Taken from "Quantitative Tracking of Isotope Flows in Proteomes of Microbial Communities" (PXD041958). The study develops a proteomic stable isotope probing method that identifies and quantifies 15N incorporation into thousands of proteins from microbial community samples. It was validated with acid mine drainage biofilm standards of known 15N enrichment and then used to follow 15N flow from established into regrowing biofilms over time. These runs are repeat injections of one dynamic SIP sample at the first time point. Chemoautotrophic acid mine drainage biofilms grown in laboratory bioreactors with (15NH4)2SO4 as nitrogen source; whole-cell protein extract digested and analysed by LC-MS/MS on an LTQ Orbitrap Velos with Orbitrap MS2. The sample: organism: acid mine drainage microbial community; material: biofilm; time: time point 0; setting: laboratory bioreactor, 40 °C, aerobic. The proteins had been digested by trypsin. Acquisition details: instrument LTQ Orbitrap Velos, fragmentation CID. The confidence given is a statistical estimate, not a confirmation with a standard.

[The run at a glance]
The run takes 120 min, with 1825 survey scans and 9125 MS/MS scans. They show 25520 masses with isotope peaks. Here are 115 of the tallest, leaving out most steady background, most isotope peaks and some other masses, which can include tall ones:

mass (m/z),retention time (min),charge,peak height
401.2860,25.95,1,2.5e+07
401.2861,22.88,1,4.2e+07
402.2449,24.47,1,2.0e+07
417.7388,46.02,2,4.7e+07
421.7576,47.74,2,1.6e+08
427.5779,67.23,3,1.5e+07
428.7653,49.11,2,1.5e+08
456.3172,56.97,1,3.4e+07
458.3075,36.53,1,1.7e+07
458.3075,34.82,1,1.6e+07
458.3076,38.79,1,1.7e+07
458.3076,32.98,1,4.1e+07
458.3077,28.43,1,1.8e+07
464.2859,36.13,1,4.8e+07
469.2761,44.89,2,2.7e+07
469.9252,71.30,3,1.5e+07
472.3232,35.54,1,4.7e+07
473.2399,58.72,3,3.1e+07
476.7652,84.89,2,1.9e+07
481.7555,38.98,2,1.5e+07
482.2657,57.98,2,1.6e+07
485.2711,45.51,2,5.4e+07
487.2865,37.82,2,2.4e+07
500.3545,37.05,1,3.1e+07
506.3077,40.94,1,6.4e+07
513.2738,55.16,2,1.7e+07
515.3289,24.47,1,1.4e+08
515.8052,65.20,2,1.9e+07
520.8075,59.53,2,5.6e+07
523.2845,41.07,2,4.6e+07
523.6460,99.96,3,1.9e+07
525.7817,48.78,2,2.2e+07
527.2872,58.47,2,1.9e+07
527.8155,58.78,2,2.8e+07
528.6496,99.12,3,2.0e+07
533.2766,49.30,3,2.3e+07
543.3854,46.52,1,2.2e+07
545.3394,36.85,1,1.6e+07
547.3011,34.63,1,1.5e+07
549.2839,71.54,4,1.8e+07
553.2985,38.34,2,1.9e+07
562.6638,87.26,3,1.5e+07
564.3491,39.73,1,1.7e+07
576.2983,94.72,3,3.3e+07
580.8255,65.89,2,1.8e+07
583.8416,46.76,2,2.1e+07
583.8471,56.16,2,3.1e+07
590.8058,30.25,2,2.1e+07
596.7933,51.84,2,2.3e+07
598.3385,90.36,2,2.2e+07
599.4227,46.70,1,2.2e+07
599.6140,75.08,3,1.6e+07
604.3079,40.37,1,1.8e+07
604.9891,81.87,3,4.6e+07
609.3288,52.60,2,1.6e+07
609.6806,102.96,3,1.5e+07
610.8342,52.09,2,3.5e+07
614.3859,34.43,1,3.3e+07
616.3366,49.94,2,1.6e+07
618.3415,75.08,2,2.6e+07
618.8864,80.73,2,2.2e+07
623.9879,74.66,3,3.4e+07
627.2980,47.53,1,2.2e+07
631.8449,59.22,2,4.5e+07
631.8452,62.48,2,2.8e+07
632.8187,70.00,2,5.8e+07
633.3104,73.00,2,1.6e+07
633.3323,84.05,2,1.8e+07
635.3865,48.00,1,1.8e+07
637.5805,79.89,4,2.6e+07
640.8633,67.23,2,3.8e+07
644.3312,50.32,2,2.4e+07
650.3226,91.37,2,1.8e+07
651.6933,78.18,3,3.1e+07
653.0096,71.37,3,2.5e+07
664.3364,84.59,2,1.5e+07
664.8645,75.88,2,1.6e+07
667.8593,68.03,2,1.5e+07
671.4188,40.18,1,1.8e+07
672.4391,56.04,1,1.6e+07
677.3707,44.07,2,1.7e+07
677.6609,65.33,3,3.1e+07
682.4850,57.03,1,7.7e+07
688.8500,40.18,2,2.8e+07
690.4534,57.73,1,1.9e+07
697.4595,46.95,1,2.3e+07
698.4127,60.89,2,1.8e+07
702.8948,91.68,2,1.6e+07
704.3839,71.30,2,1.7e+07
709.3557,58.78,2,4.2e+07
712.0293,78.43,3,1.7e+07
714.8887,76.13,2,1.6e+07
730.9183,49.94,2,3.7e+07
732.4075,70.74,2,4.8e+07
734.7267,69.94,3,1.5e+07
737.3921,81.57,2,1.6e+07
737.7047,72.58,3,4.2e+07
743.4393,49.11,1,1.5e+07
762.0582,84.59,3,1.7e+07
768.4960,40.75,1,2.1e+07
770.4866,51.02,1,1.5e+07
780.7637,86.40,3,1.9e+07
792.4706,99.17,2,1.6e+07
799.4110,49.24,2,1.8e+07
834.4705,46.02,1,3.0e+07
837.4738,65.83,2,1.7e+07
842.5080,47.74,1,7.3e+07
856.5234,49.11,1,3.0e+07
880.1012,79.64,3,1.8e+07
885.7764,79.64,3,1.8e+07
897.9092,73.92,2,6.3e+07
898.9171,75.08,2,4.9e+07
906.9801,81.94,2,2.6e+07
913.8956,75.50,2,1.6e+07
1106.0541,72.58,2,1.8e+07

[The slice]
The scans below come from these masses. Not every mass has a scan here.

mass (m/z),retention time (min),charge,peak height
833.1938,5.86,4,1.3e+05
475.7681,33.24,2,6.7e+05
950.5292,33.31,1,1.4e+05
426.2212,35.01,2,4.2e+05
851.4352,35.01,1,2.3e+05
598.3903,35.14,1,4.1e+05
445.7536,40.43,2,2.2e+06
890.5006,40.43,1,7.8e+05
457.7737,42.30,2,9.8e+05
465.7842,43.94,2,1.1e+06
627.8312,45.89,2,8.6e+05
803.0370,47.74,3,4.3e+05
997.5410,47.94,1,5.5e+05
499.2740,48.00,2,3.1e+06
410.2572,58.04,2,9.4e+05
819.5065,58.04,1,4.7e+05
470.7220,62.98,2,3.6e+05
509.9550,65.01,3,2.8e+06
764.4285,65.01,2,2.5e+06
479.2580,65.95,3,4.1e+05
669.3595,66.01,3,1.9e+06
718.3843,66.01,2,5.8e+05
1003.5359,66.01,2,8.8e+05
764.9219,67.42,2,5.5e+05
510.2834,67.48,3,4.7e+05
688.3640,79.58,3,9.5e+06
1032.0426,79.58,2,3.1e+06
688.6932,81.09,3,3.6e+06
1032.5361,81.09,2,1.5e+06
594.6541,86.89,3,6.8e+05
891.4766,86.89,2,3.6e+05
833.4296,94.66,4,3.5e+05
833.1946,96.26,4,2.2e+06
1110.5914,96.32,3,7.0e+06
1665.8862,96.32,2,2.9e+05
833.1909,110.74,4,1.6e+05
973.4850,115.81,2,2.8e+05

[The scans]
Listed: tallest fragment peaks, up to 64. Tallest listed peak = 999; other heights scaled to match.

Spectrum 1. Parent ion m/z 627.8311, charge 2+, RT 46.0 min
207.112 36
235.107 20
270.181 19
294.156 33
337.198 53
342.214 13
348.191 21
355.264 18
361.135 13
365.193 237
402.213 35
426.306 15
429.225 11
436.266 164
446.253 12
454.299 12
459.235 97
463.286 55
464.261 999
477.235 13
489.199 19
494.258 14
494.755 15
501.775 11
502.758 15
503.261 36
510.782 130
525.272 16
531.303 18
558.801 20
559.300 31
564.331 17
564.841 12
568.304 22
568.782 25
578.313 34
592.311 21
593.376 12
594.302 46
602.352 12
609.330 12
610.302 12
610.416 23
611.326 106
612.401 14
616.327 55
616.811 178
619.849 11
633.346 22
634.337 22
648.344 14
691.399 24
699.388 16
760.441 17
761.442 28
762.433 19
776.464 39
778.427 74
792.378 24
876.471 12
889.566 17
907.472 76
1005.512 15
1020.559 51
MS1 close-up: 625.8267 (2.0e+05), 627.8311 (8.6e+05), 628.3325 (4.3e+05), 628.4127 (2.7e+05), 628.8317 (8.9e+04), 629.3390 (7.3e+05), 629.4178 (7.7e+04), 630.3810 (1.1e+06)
Call: AYLESIDTSKK 0.99
Peak annotations:
207.112 a2
235.107 b2
337.198 y6-H2O(2+)
348.191 b3
463.286 y4
477.235 b4
501.775 y9-H2O(2+)
510.782 y9(2+)
578.313 y5
592.311 y10(2+)
691.399 y6
778.427 y7
792.378 b7
907.472 y8
1020.559 y9

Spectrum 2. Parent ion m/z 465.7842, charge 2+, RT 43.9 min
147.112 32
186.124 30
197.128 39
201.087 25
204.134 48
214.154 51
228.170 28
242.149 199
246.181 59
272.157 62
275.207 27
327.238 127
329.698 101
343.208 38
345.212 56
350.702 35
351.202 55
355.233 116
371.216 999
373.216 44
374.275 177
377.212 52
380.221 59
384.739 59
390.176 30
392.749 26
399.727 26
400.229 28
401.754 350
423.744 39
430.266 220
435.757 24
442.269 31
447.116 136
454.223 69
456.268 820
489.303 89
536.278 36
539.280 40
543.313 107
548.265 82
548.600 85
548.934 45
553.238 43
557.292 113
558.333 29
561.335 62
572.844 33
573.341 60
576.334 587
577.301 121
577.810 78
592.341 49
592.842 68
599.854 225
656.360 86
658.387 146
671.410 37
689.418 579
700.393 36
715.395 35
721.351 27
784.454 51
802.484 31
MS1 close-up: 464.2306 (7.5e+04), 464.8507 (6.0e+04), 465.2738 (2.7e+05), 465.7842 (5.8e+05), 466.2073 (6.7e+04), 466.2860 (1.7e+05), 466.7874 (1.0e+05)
Call: AGILSDVKK 0.99
Peak annotations:
147.112 y1
214.154 a3
242.149 b3
275.207 y2
327.238 a4
345.212 y6(2+)
355.233 b4
374.275 y3
392.749 y7-H2O(2+)
401.754 y7(2+)
430.266 y8(2+)
442.269 b5
489.303 y4
539.280 b6-H2O
557.292 b6
576.334 y5
656.360 b7
671.410 y6-H2O
689.418 y6
784.454 b8

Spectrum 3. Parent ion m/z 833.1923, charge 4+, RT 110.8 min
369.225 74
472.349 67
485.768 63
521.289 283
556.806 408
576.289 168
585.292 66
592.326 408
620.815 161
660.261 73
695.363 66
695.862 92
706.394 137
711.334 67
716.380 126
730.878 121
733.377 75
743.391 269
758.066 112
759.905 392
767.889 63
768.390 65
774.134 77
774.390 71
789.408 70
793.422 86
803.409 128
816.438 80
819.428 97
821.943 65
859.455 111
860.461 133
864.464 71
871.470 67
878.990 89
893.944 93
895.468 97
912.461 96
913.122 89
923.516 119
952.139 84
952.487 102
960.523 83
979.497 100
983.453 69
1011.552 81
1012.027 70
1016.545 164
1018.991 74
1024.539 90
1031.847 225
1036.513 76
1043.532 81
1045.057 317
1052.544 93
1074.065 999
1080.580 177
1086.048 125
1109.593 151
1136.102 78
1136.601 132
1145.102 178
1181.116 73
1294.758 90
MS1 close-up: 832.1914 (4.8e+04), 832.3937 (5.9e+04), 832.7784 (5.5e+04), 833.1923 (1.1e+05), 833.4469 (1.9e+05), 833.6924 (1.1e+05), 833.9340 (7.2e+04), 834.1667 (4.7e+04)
Call: FGVSAAAPVAVAAAPAATAAAAATEEKTEFDVILK 0.60
Peak annotations:
472.349 y4
716.380 y21(3+)
859.455 y16-H2O(2+)
871.470 b10
895.468 y17-NH3(2+)
1074.065 y21(2+)
1109.593 y22(2+)
1136.102 y23-H2O(2+)
1136.601 y23-H2O(2+) isotope
1145.102 y23(2+)

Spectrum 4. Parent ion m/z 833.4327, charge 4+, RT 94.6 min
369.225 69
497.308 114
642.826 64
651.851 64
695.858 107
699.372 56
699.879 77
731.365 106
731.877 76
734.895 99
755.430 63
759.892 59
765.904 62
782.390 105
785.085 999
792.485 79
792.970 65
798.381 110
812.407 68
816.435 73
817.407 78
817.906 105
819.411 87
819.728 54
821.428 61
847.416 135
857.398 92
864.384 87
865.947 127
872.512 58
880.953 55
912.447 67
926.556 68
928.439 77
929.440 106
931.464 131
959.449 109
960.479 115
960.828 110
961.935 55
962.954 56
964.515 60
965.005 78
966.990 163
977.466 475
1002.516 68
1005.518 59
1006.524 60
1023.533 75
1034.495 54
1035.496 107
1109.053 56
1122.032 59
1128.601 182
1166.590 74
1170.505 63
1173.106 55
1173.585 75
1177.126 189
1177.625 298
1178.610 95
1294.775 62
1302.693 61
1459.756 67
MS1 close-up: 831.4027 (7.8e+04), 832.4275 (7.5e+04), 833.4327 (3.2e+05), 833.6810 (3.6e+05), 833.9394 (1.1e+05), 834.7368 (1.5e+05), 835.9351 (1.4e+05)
Call: EALHPSDNIPPLIAMAESEELDGKKVLDAAR selected as M+1 0.90
Peak annotations:
642.826 b12(2+)
699.372 b13(2+)
699.879 b13(2+) isotope
734.895 b14(2+)
755.430 y7-NH3
765.904 y14(2+)
785.085 y22(3+)
821.428 y15-H2O(2+)
864.384 b8
865.947 y16(2+)
931.464 y17(2+)
959.449 b9-H2O
966.990 y18(2+)
977.466 b9
1023.533 y19(2+)
1128.601 y21(2+)
1177.126 y22(2+)
1177.625 y22(2+) isotope

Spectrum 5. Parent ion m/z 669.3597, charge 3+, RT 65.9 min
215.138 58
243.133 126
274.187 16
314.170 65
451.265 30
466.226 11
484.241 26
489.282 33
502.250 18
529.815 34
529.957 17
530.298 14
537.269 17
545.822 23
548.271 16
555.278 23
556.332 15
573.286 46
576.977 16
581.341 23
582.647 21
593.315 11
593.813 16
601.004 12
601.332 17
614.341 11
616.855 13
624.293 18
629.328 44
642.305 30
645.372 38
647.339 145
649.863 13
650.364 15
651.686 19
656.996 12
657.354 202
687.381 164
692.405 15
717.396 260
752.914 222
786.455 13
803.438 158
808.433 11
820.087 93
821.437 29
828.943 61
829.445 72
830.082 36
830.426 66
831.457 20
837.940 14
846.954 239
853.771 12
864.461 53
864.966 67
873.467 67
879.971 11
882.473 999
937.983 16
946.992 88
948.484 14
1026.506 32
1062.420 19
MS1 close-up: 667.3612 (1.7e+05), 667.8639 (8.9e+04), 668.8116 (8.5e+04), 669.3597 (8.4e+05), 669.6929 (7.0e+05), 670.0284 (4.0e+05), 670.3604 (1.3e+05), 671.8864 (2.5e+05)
Call: IEASTASGGAAIREGYLAIR 0.99
Peak annotations:
215.138 a2
243.133 b2
314.170 b3
484.241 b5-H2O
489.282 y8(2+)
502.250 b5
545.822 y9(2+)
555.278 b6-H2O
573.286 b6
581.341 y10(2+)
593.315 b13(2+)
593.813 b13(2+) isotope
616.855 y11(2+)
642.305 b7-H2O
645.372 y12(2+)
692.405 y6
717.396 y14(2+)
752.914 y15(2+)
803.438 y16(2+)
846.954 y17(2+)
873.467 y18-H2O(2+)
882.473 y18(2+)
937.983 y19-H2O(2+)
946.992 y19(2+)

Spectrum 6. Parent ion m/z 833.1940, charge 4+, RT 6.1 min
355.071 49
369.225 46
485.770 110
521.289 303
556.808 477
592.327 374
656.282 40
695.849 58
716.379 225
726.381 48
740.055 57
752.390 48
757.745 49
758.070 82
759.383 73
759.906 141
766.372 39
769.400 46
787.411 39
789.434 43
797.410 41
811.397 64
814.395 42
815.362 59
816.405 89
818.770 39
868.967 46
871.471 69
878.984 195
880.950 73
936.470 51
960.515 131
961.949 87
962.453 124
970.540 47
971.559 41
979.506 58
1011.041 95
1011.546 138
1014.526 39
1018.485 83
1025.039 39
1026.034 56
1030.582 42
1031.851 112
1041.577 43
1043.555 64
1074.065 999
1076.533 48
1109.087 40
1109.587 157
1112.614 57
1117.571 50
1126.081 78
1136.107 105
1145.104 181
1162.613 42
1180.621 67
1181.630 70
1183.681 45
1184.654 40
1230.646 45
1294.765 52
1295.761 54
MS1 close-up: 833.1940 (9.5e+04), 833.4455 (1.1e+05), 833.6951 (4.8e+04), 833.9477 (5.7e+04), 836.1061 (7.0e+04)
Call: FGVSAAAPVAVAAAPAATAAAAATEEKTEFDVILK 0.60
Peak annotations:
716.379 y21(3+)
726.381 y12(2+)
740.055 y22(3+)
787.411 y24(3+)
797.410 y14(2+)
871.471 b10
970.540 b11
1041.577 b12
1074.065 y21(2+)
1109.587 y22(2+)
1112.614 b13
1136.107 y23-H2O(2+)
1145.104 y23(2+)
1180.621 y24(2+)

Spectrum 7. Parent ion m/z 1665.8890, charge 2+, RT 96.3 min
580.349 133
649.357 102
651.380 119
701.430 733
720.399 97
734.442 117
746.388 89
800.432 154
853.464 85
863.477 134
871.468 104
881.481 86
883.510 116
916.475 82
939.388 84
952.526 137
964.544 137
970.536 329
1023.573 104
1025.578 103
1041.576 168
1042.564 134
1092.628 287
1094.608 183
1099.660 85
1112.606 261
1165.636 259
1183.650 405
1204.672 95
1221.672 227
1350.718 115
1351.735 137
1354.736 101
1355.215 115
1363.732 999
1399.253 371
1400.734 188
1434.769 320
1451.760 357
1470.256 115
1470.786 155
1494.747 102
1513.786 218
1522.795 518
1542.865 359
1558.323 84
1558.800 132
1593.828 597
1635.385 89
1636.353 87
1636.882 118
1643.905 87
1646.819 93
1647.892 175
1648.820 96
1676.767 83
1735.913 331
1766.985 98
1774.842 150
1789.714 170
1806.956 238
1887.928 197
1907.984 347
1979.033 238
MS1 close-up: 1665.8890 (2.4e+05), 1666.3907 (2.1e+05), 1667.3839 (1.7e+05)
Call: FGVSAAAPVAVAAAPAATAAAAATEEKTEFDVILK selected as M+1 0.99
Peak annotations:
734.442 y6
800.432 b9
853.464 b10-H2O
863.477 y7
871.468 b10
952.526 b11-H2O
964.544 y8
970.536 b11
1023.573 b12-H2O
1041.576 b12
1092.628 y9
1094.608 b13-H2O
1112.606 b13
1165.636 b14-H2O
1183.650 b14
1221.672 y10
1350.718 y11
1351.735 b16
1354.736 y28-H2O(2+)
1355.215 y28-NH3(2+)
1363.732 y28(2+)
1399.253 y29(2+)
1434.769 y30(2+)
1451.760 y12
1470.256 b32-H2O(2+)
1513.786 y32(2+)
1522.795 y13
1593.828 y14
1647.892 b20-H2O
1735.913 y16
1806.956 y17
1907.984 y18
1979.033 y19

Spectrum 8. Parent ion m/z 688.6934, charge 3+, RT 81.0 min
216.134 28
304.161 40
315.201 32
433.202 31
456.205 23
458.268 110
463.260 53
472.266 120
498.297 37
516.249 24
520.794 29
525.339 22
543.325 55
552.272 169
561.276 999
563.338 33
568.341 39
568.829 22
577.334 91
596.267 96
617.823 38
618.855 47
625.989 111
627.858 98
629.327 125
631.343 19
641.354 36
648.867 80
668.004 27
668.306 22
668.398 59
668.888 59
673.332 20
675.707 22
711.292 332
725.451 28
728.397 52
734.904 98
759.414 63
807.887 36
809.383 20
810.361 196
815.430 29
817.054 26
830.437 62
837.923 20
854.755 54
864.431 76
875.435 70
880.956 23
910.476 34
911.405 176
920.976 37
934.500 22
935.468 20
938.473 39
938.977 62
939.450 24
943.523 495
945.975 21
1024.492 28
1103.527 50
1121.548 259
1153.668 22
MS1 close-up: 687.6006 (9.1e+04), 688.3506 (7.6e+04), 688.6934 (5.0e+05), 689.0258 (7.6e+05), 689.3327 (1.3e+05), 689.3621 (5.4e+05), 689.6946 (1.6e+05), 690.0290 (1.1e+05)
Call: VSKPGVDFLPLTVDYQ[Deamidated]ER 0.99
Peak annotations:
216.134 int SK
304.161 y2
315.201 b3
433.202 y3
456.205 y7(2+)
463.260 b9-H2O(2+)
472.266 b9(2+)
520.794 b10(2+)
552.272 y9-H2O(2+)
561.276 y9(2+)
568.341 b6
577.334 b11(2+)
596.267 y4
617.823 y10(2+)
618.855 b12-H2O(2+)
627.858 b12(2+)
629.327 int PGVDFL
711.292 y5
734.904 b14(2+)
810.361 y6
830.437 b8
875.435 y15(2+)
880.956 b16(2+)
911.405 y7
943.523 b9
1024.492 y8
1103.527 y9-H2O
1121.548 y9
1153.668 b11

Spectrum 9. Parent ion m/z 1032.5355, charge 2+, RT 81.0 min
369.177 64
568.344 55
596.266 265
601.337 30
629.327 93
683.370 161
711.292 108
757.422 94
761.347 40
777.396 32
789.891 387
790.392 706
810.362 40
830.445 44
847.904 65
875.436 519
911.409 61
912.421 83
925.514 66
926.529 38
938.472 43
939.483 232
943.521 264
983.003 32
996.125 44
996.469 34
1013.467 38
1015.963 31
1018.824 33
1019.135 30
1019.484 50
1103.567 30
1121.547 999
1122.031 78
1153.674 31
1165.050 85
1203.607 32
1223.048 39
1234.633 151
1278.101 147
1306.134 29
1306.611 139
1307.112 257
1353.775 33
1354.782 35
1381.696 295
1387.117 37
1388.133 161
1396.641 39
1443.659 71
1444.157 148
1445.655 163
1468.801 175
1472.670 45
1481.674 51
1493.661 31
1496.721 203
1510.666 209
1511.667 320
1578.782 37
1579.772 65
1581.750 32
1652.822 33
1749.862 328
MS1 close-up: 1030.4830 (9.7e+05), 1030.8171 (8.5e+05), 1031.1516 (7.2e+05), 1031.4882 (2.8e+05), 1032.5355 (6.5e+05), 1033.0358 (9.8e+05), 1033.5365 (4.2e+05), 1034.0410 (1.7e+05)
The same neutral mass as scan 8, at another charge and at about the same time. Recurring here: scan 8's b8, b9, y4, y5, y6, y7, y9 and y15(2+).
Call: VSKPGVDFLPLTVDYQ[Deamidated]ER 0.95
Peak annotations:
369.177 int PGVD
568.344 b6
596.266 y4
629.327 int PGVDFL
683.370 b7
711.292 y5
789.891 y13-NH3(2+)
790.392 y13-NH3(2+) isotope
810.362 y6
830.445 b8
875.436 y15(2+)
911.409 y7
925.514 b9-H2O
939.483 y16(2+)
943.521 b9
983.003 y17(2+)
1121.547 y9
1234.633 y10
1353.775 b13
1354.782 b13 isotope
1381.696 y11
1468.801 b14
1496.721 y12
1652.822 y14
1749.862 y15

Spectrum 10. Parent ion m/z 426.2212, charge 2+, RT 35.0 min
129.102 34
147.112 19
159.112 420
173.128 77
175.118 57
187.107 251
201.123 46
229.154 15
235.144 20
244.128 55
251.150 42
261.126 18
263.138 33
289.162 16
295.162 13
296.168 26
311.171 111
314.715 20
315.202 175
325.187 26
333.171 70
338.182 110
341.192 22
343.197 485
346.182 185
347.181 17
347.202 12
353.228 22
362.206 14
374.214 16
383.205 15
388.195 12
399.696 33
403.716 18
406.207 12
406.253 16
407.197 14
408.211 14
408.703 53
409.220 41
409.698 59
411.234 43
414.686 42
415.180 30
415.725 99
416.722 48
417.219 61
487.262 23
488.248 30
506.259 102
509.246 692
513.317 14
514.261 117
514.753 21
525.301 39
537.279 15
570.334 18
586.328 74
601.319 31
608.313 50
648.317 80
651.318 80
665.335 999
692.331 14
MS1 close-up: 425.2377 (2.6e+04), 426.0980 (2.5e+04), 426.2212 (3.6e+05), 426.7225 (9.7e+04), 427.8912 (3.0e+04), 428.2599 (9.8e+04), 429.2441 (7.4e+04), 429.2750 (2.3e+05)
Call: SVGVYGNR 0.99
Peak annotations:
159.112 a2
175.118 y1
187.107 b2
235.144 int VY-CO
244.128 b3
263.138 int VY
289.162 y2
315.202 a4
325.187 b4-H2O
333.171 y6(2+)
343.197 b4
346.182 y3
417.219 parent-H2O(2+)
488.248 b5-H2O
506.259 b5
509.246 y4
608.313 y5
665.335 y6

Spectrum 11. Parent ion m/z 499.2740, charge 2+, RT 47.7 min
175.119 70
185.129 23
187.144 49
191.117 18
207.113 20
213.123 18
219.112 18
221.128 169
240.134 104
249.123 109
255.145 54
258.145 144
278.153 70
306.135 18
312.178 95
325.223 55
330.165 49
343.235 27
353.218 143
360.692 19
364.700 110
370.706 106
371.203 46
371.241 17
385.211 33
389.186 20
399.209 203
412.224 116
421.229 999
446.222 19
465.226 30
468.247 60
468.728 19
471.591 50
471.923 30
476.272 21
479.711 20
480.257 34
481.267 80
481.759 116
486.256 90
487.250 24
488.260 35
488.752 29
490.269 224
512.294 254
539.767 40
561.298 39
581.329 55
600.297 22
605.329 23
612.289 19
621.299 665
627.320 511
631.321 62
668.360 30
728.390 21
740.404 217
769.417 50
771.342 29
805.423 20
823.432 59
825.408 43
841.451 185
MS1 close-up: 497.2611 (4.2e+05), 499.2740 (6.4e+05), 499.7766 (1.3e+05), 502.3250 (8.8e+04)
Call: GVTIDLSHR 0.99
Peak annotations:
175.119 y1
240.134 b3-H2O
258.145 b3
312.178 y2
330.165 int TID
353.218 b4-H2O
370.706 y6(2+)
399.209 y3
421.229 y7(2+)
468.247 b5-H2O
486.256 b5
490.269 parent-H2O(2+)
512.294 y4
581.329 b6-H2O
627.320 y5
668.360 b7-H2O
740.404 y6
805.423 b8-H2O
823.432 b8
841.451 y7

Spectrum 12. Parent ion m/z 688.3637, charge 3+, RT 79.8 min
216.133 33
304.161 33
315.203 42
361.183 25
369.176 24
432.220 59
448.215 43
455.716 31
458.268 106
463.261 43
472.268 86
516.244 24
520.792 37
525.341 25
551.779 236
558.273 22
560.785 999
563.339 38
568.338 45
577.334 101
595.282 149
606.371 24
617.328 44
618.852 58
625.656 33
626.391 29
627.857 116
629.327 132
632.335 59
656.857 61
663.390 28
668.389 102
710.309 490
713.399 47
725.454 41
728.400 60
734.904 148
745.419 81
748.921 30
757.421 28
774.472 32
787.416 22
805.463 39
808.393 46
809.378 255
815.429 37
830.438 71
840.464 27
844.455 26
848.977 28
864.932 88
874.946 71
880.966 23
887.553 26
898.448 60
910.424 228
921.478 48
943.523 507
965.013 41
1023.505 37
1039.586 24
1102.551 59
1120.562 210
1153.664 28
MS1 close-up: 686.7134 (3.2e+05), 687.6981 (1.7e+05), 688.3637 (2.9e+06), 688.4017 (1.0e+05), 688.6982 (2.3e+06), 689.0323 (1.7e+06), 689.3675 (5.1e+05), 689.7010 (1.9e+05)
Against scan 9, this peptide measures about 0.99 Da lighter. The peaks in common include that scan's b8 and b9. Shifted by that mass: that scan's y4 to 595.282, y5 to 710.309, y6 to 809.378, y7 to 910.424, y9 to 1120.562.
Call: VSKPGVDFLPLTVDYQER 0.99
Peak annotations:
216.133 int SK
304.161 y2
315.203 b3
369.176 int PGVD
432.220 y3
455.716 y7(2+)
463.261 b9-H2O(2+)
472.268 b9(2+)
516.244 int PGVDF
520.792 b10(2+)
551.779 y9-H2O(2+)
560.785 y9(2+)
577.334 b11(2+)
595.282 y4
617.328 y10(2+)
618.852 b12-H2O(2+)
627.857 b12(2+)
629.327 int PGVDFL
668.389 b13-H2O(2+)
710.309 y5
734.904 b14(2+)
809.378 y6
830.438 b8
874.946 y15(2+)
910.424 y7
943.523 b9
1023.505 y8
1102.551 y9-H2O
1120.562 y9
1153.664 b11

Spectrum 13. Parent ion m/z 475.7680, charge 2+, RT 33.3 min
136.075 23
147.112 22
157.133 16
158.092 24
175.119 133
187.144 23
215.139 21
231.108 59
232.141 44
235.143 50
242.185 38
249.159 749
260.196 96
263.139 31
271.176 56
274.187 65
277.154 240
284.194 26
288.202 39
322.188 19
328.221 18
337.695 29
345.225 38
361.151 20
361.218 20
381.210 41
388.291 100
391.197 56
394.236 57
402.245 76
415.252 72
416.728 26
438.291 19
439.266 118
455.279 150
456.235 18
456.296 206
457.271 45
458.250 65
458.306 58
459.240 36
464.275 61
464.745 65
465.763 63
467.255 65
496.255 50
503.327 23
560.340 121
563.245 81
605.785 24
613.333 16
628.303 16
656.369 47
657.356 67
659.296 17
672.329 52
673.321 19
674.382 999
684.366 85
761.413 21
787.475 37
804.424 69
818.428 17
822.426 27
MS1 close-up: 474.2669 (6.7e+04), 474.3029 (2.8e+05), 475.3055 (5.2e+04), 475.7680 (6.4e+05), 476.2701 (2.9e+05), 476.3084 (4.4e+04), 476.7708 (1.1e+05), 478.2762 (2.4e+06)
Call: YINGDLKK 0.95
Peak annotations:
136.075 immonium Y
147.112 y1
242.185 int LK
249.159 a2
277.154 b2
337.695 y6(2+)
388.291 y3
391.197 b3
394.236 y7(2+)
467.255 parent-NH3(2+)
560.340 y5
563.245 b5
656.369 y6-H2O
657.356 y6-NH3
659.296 b6-NH3
674.382 y6
804.424 b7

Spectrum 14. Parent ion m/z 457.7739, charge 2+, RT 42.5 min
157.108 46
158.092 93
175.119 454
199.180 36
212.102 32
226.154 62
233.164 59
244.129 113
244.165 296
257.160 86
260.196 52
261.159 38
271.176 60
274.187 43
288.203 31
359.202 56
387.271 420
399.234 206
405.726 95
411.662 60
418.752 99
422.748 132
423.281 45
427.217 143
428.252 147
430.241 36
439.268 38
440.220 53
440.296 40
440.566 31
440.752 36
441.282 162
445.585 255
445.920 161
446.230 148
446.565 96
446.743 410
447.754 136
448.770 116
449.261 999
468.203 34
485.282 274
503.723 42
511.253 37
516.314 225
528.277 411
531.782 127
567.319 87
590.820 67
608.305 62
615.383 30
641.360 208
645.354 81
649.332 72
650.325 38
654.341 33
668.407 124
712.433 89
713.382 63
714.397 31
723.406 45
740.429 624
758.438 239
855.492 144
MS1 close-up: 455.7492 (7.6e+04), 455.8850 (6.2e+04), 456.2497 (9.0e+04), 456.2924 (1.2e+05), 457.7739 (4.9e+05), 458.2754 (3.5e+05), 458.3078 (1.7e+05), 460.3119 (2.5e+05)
Call: RLEEIVR 0.50 or RLEELVR 0.50
These differ only by I and L, which have the same mass.
Peak annotations, assuming the first:
157.108 y1-H2O
158.092 y1-NH3
175.119 y1
257.160 y2-NH3
274.187 y2
387.271 y3
399.234 b3
448.770 parent-H2O(2+)
449.261 parent-NH3(2+)
511.253 b4-NH3
516.314 y4
528.277 b4
641.360 b5
645.354 y5
712.433 a6
723.406 b6-NH3
740.429 b6
758.438 y6

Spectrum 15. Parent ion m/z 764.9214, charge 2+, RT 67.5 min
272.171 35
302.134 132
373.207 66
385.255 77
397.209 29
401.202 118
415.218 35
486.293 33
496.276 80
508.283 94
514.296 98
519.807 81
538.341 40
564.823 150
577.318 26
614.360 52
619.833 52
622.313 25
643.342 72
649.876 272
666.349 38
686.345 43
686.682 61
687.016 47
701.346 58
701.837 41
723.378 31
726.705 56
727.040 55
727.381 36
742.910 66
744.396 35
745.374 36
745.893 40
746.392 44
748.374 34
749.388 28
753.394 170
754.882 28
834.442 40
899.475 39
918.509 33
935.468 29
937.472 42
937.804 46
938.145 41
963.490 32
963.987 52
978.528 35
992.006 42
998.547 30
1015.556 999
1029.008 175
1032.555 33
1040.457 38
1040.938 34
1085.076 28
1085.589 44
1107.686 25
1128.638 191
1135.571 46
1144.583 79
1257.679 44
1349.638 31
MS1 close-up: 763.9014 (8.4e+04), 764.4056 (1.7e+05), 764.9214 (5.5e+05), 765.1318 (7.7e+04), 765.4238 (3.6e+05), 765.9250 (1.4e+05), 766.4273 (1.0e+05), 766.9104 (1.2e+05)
Call: TEAVLPFKEQ[Deamidated]IPR 0.99
Peak annotations:
272.171 y2
302.134 b3
373.207 a4
385.255 y3
401.202 b4
496.276 b5-H2O
508.283 b9(2+)
564.823 y9(2+)
614.360 y10(2+)
643.342 y5
649.876 y11(2+)
744.396 int PFKEQ[Deamidated]I
918.509 y7
1015.556 b9
1128.638 y9
1144.583 b10
1257.679 b11

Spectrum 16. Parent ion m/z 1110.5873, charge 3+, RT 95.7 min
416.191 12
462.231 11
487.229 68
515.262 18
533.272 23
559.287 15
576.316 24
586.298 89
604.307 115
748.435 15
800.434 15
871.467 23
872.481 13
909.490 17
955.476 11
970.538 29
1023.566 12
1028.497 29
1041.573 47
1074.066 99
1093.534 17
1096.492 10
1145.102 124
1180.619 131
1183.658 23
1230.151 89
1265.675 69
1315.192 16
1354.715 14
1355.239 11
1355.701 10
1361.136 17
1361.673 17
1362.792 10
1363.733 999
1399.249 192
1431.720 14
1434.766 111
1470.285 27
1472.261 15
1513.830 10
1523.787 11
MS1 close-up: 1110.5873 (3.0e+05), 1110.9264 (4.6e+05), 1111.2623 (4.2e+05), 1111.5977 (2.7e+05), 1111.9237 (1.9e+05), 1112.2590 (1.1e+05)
Call: FGVSAAAPVAVAAAPAATAAAAATEEKTEFDVILK 0.90
Peak annotations:
462.231 b5
515.262 b6-H2O
533.272 b6
576.316 a7
586.298 b7-H2O
604.307 b7
800.434 b9
871.467 b10
970.538 b11
1023.566 b12-H2O
1041.573 b12
1074.066 y21(2+)
1145.102 y23(2+)
1180.619 y24(2+)
1183.658 b14
1230.151 y25(2+)
1265.675 y26(2+)
1315.192 y27(2+)
1354.715 y28-H2O(2+)
1355.239 y28-NH3(2+)
1363.733 y28(2+)
1399.249 y29(2+)
1434.766 y30(2+)
1470.285 y31(2+)
1513.830 y32(2+)

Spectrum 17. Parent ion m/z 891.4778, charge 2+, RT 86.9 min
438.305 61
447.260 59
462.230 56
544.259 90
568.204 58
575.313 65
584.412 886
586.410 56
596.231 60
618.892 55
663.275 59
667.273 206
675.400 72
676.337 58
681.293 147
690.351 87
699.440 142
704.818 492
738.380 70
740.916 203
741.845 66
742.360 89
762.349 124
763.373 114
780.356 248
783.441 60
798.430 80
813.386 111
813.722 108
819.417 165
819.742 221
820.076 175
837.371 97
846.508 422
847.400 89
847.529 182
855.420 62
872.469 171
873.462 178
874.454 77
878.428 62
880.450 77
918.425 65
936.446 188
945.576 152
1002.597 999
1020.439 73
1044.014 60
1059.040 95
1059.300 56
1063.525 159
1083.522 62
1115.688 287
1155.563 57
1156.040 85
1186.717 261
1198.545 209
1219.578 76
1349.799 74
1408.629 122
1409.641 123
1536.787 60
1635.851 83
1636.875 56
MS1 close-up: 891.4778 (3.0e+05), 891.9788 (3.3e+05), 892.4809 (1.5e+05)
Call: VSDMYAIGVFDPLKVK 0.99
Peak annotations:
438.305 int PLKV
584.412 y5
596.231 b5
667.273 b6
675.400 y12(2+)
699.440 y6
740.916 y13(2+)
762.349 b7-H2O
780.356 b7
798.430 y14(2+)
837.371 b8
846.508 y7
918.425 b9-H2O
936.446 b9
945.576 y8
1002.597 y9
1083.522 b10
1115.688 y10
1186.717 y11
1198.545 b11
1349.799 y12
1536.787 b14
1635.851 b15

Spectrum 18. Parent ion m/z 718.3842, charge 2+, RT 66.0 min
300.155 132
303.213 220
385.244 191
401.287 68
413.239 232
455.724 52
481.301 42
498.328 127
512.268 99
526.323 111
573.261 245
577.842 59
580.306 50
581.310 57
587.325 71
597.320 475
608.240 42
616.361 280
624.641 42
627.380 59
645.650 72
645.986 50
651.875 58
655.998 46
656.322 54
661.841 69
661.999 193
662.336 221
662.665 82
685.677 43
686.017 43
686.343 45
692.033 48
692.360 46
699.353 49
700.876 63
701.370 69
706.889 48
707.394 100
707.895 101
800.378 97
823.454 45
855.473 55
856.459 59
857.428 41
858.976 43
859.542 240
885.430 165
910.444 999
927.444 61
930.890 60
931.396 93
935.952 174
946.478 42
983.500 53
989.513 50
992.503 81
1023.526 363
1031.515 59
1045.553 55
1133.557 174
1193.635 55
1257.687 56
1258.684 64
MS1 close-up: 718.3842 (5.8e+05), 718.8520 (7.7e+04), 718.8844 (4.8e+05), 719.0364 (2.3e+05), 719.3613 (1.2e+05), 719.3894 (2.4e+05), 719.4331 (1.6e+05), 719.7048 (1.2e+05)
Call: IEGILPTMYDKR 0.99
Peak annotations:
300.155 b3
303.213 y2
385.244 a4
413.239 b4
455.724 y7(2+)
498.328 a5
512.268 y8(2+)
526.323 b5
597.320 y10(2+)
608.240 int PTMYD
661.841 y11(2+)
910.444 y7
1023.526 y8
1133.557 b10
1193.635 y10

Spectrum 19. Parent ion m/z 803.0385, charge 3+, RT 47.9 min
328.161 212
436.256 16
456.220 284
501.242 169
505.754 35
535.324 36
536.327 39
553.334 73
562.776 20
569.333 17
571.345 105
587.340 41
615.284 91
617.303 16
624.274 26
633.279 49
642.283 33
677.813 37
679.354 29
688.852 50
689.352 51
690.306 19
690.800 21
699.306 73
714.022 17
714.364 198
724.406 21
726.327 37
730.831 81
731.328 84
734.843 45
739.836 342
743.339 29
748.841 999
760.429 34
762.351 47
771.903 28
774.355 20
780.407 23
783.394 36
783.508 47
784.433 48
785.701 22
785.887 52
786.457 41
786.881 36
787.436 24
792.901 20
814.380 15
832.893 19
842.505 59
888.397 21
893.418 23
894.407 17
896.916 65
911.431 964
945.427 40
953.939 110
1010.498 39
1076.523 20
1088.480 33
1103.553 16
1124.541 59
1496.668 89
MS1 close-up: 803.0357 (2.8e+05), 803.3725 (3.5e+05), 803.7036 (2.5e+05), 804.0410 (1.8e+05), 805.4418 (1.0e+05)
Call: EAHGWTSSPSATANVPAQNPGDGR 0.90
Peak annotations:
456.220 y9(2+)
501.242 y5
505.754 y10(2+)
562.776 y11(2+)
615.284 y6
633.279 b13-H2O(2+)
642.283 b13(2+)
690.306 b14-H2O(2+)
690.800 b14-NH3(2+)
699.306 b14(2+)
739.836 b15-H2O(2+)
743.339 y7
748.841 b15(2+)
814.380 y8
832.893 b17(2+)
888.397 b18-NH3(2+)
893.418 y9-H2O
894.407 y9-NH3
896.916 b18(2+)
911.431 y9
945.427 b19-NH3(2+)
953.939 b19(2+)
1010.498 y10
1088.480 b22(2+)
1124.541 y11
1496.668 b15

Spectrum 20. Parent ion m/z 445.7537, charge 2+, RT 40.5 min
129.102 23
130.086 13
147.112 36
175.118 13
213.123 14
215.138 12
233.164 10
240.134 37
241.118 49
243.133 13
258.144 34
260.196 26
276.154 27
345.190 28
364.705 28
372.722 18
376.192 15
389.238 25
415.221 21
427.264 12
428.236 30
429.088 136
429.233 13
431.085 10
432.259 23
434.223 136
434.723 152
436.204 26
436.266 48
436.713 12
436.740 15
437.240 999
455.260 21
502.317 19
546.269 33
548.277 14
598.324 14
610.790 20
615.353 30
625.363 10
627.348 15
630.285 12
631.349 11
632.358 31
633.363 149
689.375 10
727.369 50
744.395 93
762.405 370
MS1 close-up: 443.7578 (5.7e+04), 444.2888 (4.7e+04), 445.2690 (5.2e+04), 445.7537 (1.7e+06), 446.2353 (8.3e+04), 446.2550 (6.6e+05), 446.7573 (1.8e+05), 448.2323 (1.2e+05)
Call: KEMLELK 0.90
Peak annotations:
129.102 y1-H2O
130.086 y1-NH3
147.112 y1
215.138 int LE-CO
240.134 b2-H2O
241.118 b2-NH3
243.133 int LE
258.144 b2
260.196 y2
389.238 y3
437.240 parent-NH3(2+)
615.353 y5-H2O
633.363 y5
727.369 b6-NH3
744.395 b6
762.405 y6

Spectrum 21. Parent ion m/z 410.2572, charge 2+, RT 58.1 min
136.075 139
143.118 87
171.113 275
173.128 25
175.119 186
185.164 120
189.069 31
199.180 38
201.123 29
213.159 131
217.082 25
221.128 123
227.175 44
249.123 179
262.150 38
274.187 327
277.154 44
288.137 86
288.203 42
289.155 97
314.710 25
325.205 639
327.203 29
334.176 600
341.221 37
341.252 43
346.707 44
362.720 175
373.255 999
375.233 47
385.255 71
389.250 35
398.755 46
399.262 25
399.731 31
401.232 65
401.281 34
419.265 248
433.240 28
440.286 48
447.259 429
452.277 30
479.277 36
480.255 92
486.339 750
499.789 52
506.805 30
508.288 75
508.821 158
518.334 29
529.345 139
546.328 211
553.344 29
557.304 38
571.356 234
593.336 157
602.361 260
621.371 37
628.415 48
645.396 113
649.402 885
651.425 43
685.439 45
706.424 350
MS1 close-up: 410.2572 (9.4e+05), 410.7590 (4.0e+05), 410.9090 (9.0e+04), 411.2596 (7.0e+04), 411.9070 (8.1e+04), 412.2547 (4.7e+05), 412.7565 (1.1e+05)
Call: LGYIVVR 0.99
Peak annotations:
136.075 immonium Y
143.118 a2
171.113 b2
175.119 y1
185.164 int IV-CO
213.159 int IV
274.187 y2
277.154 int YI
325.205 y5(2+)
334.176 b3
373.255 y3
419.265 a4
447.259 b4
486.339 y4
518.334 a5
546.328 b5
645.396 b6
649.402 y5
706.424 y6

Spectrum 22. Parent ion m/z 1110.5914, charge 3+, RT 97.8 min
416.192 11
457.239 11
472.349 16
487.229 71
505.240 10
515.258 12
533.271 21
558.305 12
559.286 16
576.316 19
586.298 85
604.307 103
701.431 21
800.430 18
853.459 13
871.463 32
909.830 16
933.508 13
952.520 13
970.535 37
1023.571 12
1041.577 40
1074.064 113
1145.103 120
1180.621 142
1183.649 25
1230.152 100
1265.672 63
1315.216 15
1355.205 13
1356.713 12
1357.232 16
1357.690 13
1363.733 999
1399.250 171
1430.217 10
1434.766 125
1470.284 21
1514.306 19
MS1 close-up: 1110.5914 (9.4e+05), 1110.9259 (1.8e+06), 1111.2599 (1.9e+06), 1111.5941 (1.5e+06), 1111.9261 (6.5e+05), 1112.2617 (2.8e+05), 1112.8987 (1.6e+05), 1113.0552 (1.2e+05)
Same precursor as scan 16, but 2 min later. The peaks in common include scan 16's y24(2+), y25(2+), y26(2+), y27(2+), y28(2+), y29(2+), y30(2+) and y31(2+).
Call: FGVSAAAPVAVAAAPAATAAAAATEEKTEFDVILK 0.90
Peak annotations:
472.349 y4
515.258 b6-H2O
533.271 b6
576.316 a7
586.298 b7-H2O
604.307 b7
800.430 b9
853.459 b10-H2O
871.463 b10
952.520 b11-H2O
970.535 b11
1023.571 b12-H2O
1041.577 b12
1074.064 y21(2+)
1145.103 y23(2+)
1180.621 y24(2+)
1183.649 b14
1230.152 y25(2+)
1265.672 y26(2+)
1315.216 y27(2+)
1363.733 y28(2+)
1399.250 y29(2+)
1434.766 y30(2+)
1470.284 y31(2+)

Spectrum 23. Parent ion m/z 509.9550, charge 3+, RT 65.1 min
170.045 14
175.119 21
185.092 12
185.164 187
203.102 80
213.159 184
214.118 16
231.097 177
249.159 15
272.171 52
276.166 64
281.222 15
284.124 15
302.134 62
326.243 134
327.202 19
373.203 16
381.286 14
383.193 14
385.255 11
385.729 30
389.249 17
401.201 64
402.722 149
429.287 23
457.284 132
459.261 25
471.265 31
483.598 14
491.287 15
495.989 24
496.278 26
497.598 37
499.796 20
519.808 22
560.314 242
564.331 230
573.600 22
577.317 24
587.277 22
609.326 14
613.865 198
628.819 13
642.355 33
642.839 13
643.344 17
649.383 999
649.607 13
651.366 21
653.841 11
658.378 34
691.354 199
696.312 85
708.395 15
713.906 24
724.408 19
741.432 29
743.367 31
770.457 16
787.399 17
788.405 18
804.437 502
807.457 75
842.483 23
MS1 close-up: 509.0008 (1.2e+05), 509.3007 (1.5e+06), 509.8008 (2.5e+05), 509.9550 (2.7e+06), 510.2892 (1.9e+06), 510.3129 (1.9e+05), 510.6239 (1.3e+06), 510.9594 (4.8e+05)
Compared with scan 15, the neutral mass is about 0.99 Da lighter. The peaks in common include scan 15's b3, b4, y2 and y3. Moved by the same mass, divided by the ion's charge: that scan's y5 to 642.355, y9(2+) to 564.331, y10(2+) to 613.865, y11(2+) to 649.383.
Call: TEAVLPFKEQIPR 0.99
Peak annotations:
175.119 y1
185.164 int VL-CO
203.102 a2
213.159 int VL
231.097 b2
272.171 y2
284.124 b3-H2O
302.134 b3
383.193 b4-H2O
385.255 y3
385.729 y6(2+)
401.201 b4
459.261 y7(2+)
496.278 b5-H2O
564.331 y9(2+)
613.865 y10(2+)
642.355 y5
649.383 y11(2+)
713.906 y12(2+)
770.457 y6

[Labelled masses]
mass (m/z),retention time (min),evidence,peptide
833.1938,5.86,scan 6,FGVSAAAPVAVAAAPAATAAAAATEEKTEFDVILK (uncertain)
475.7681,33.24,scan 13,YINGDLKK
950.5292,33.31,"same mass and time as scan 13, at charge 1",YINGDLKK
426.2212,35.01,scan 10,SVGVYGNR
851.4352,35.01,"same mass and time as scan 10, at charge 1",SVGVYGNR
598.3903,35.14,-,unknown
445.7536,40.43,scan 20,KEMLELK
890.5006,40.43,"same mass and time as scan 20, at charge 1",KEMLELK
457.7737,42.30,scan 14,RLEEIVR (I or L uncertain)
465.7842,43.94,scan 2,AGILSDVKK
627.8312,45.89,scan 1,AYLESIDTSKK
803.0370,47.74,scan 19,EAHGWTSSPSATANVPAQNPGDGR
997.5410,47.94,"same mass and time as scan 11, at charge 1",GVTIDLSHR
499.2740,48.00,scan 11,GVTIDLSHR
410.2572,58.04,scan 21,LGYIVVR
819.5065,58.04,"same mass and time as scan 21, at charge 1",LGYIVVR
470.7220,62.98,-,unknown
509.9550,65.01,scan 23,TEAVLPFKEQIPR
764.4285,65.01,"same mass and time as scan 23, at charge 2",TEAVLPFKEQIPR
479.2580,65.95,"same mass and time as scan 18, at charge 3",IEGILPTMYDKR
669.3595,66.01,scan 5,IEASTASGGAAIREGYLAIR
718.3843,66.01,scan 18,IEGILPTMYDKR
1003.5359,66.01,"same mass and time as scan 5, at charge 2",IEASTASGGAAIREGYLAIR
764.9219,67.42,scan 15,TEAVLPFKEQ[Deamidated]IPR
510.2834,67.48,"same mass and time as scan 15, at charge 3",TEAVLPFKEQ[Deamidated]IPR
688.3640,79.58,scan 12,VSKPGVDFLPLTVDYQER
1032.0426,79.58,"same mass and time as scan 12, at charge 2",VSKPGVDFLPLTVDYQER
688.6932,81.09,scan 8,VSKPGVDFLPLTVDYQ[Deamidated]ER
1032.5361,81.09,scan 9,VSKPGVDFLPLTVDYQ[Deamidated]ER
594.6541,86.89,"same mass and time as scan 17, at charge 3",VSDMYAIGVFDPLKVK
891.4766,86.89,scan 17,VSDMYAIGVFDPLKVK
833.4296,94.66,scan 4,EALHPSDNIPPLIAMAESEELDGKKVLDAAR selected as M+1
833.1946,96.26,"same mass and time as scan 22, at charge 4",FGVSAAAPVAVAAAPAATAAAAATEEKTEFDVILK
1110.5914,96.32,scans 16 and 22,FGVSAAAPVAVAAAPAATAAAAATEEKTEFDVILK
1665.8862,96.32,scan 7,FGVSAAAPVAVAAAPAATAAAAATEEKTEFDVILK selected as M+1
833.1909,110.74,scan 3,FGVSAAAPVAVAAAPAATAAAAATEEKTEFDVILK (uncertain)
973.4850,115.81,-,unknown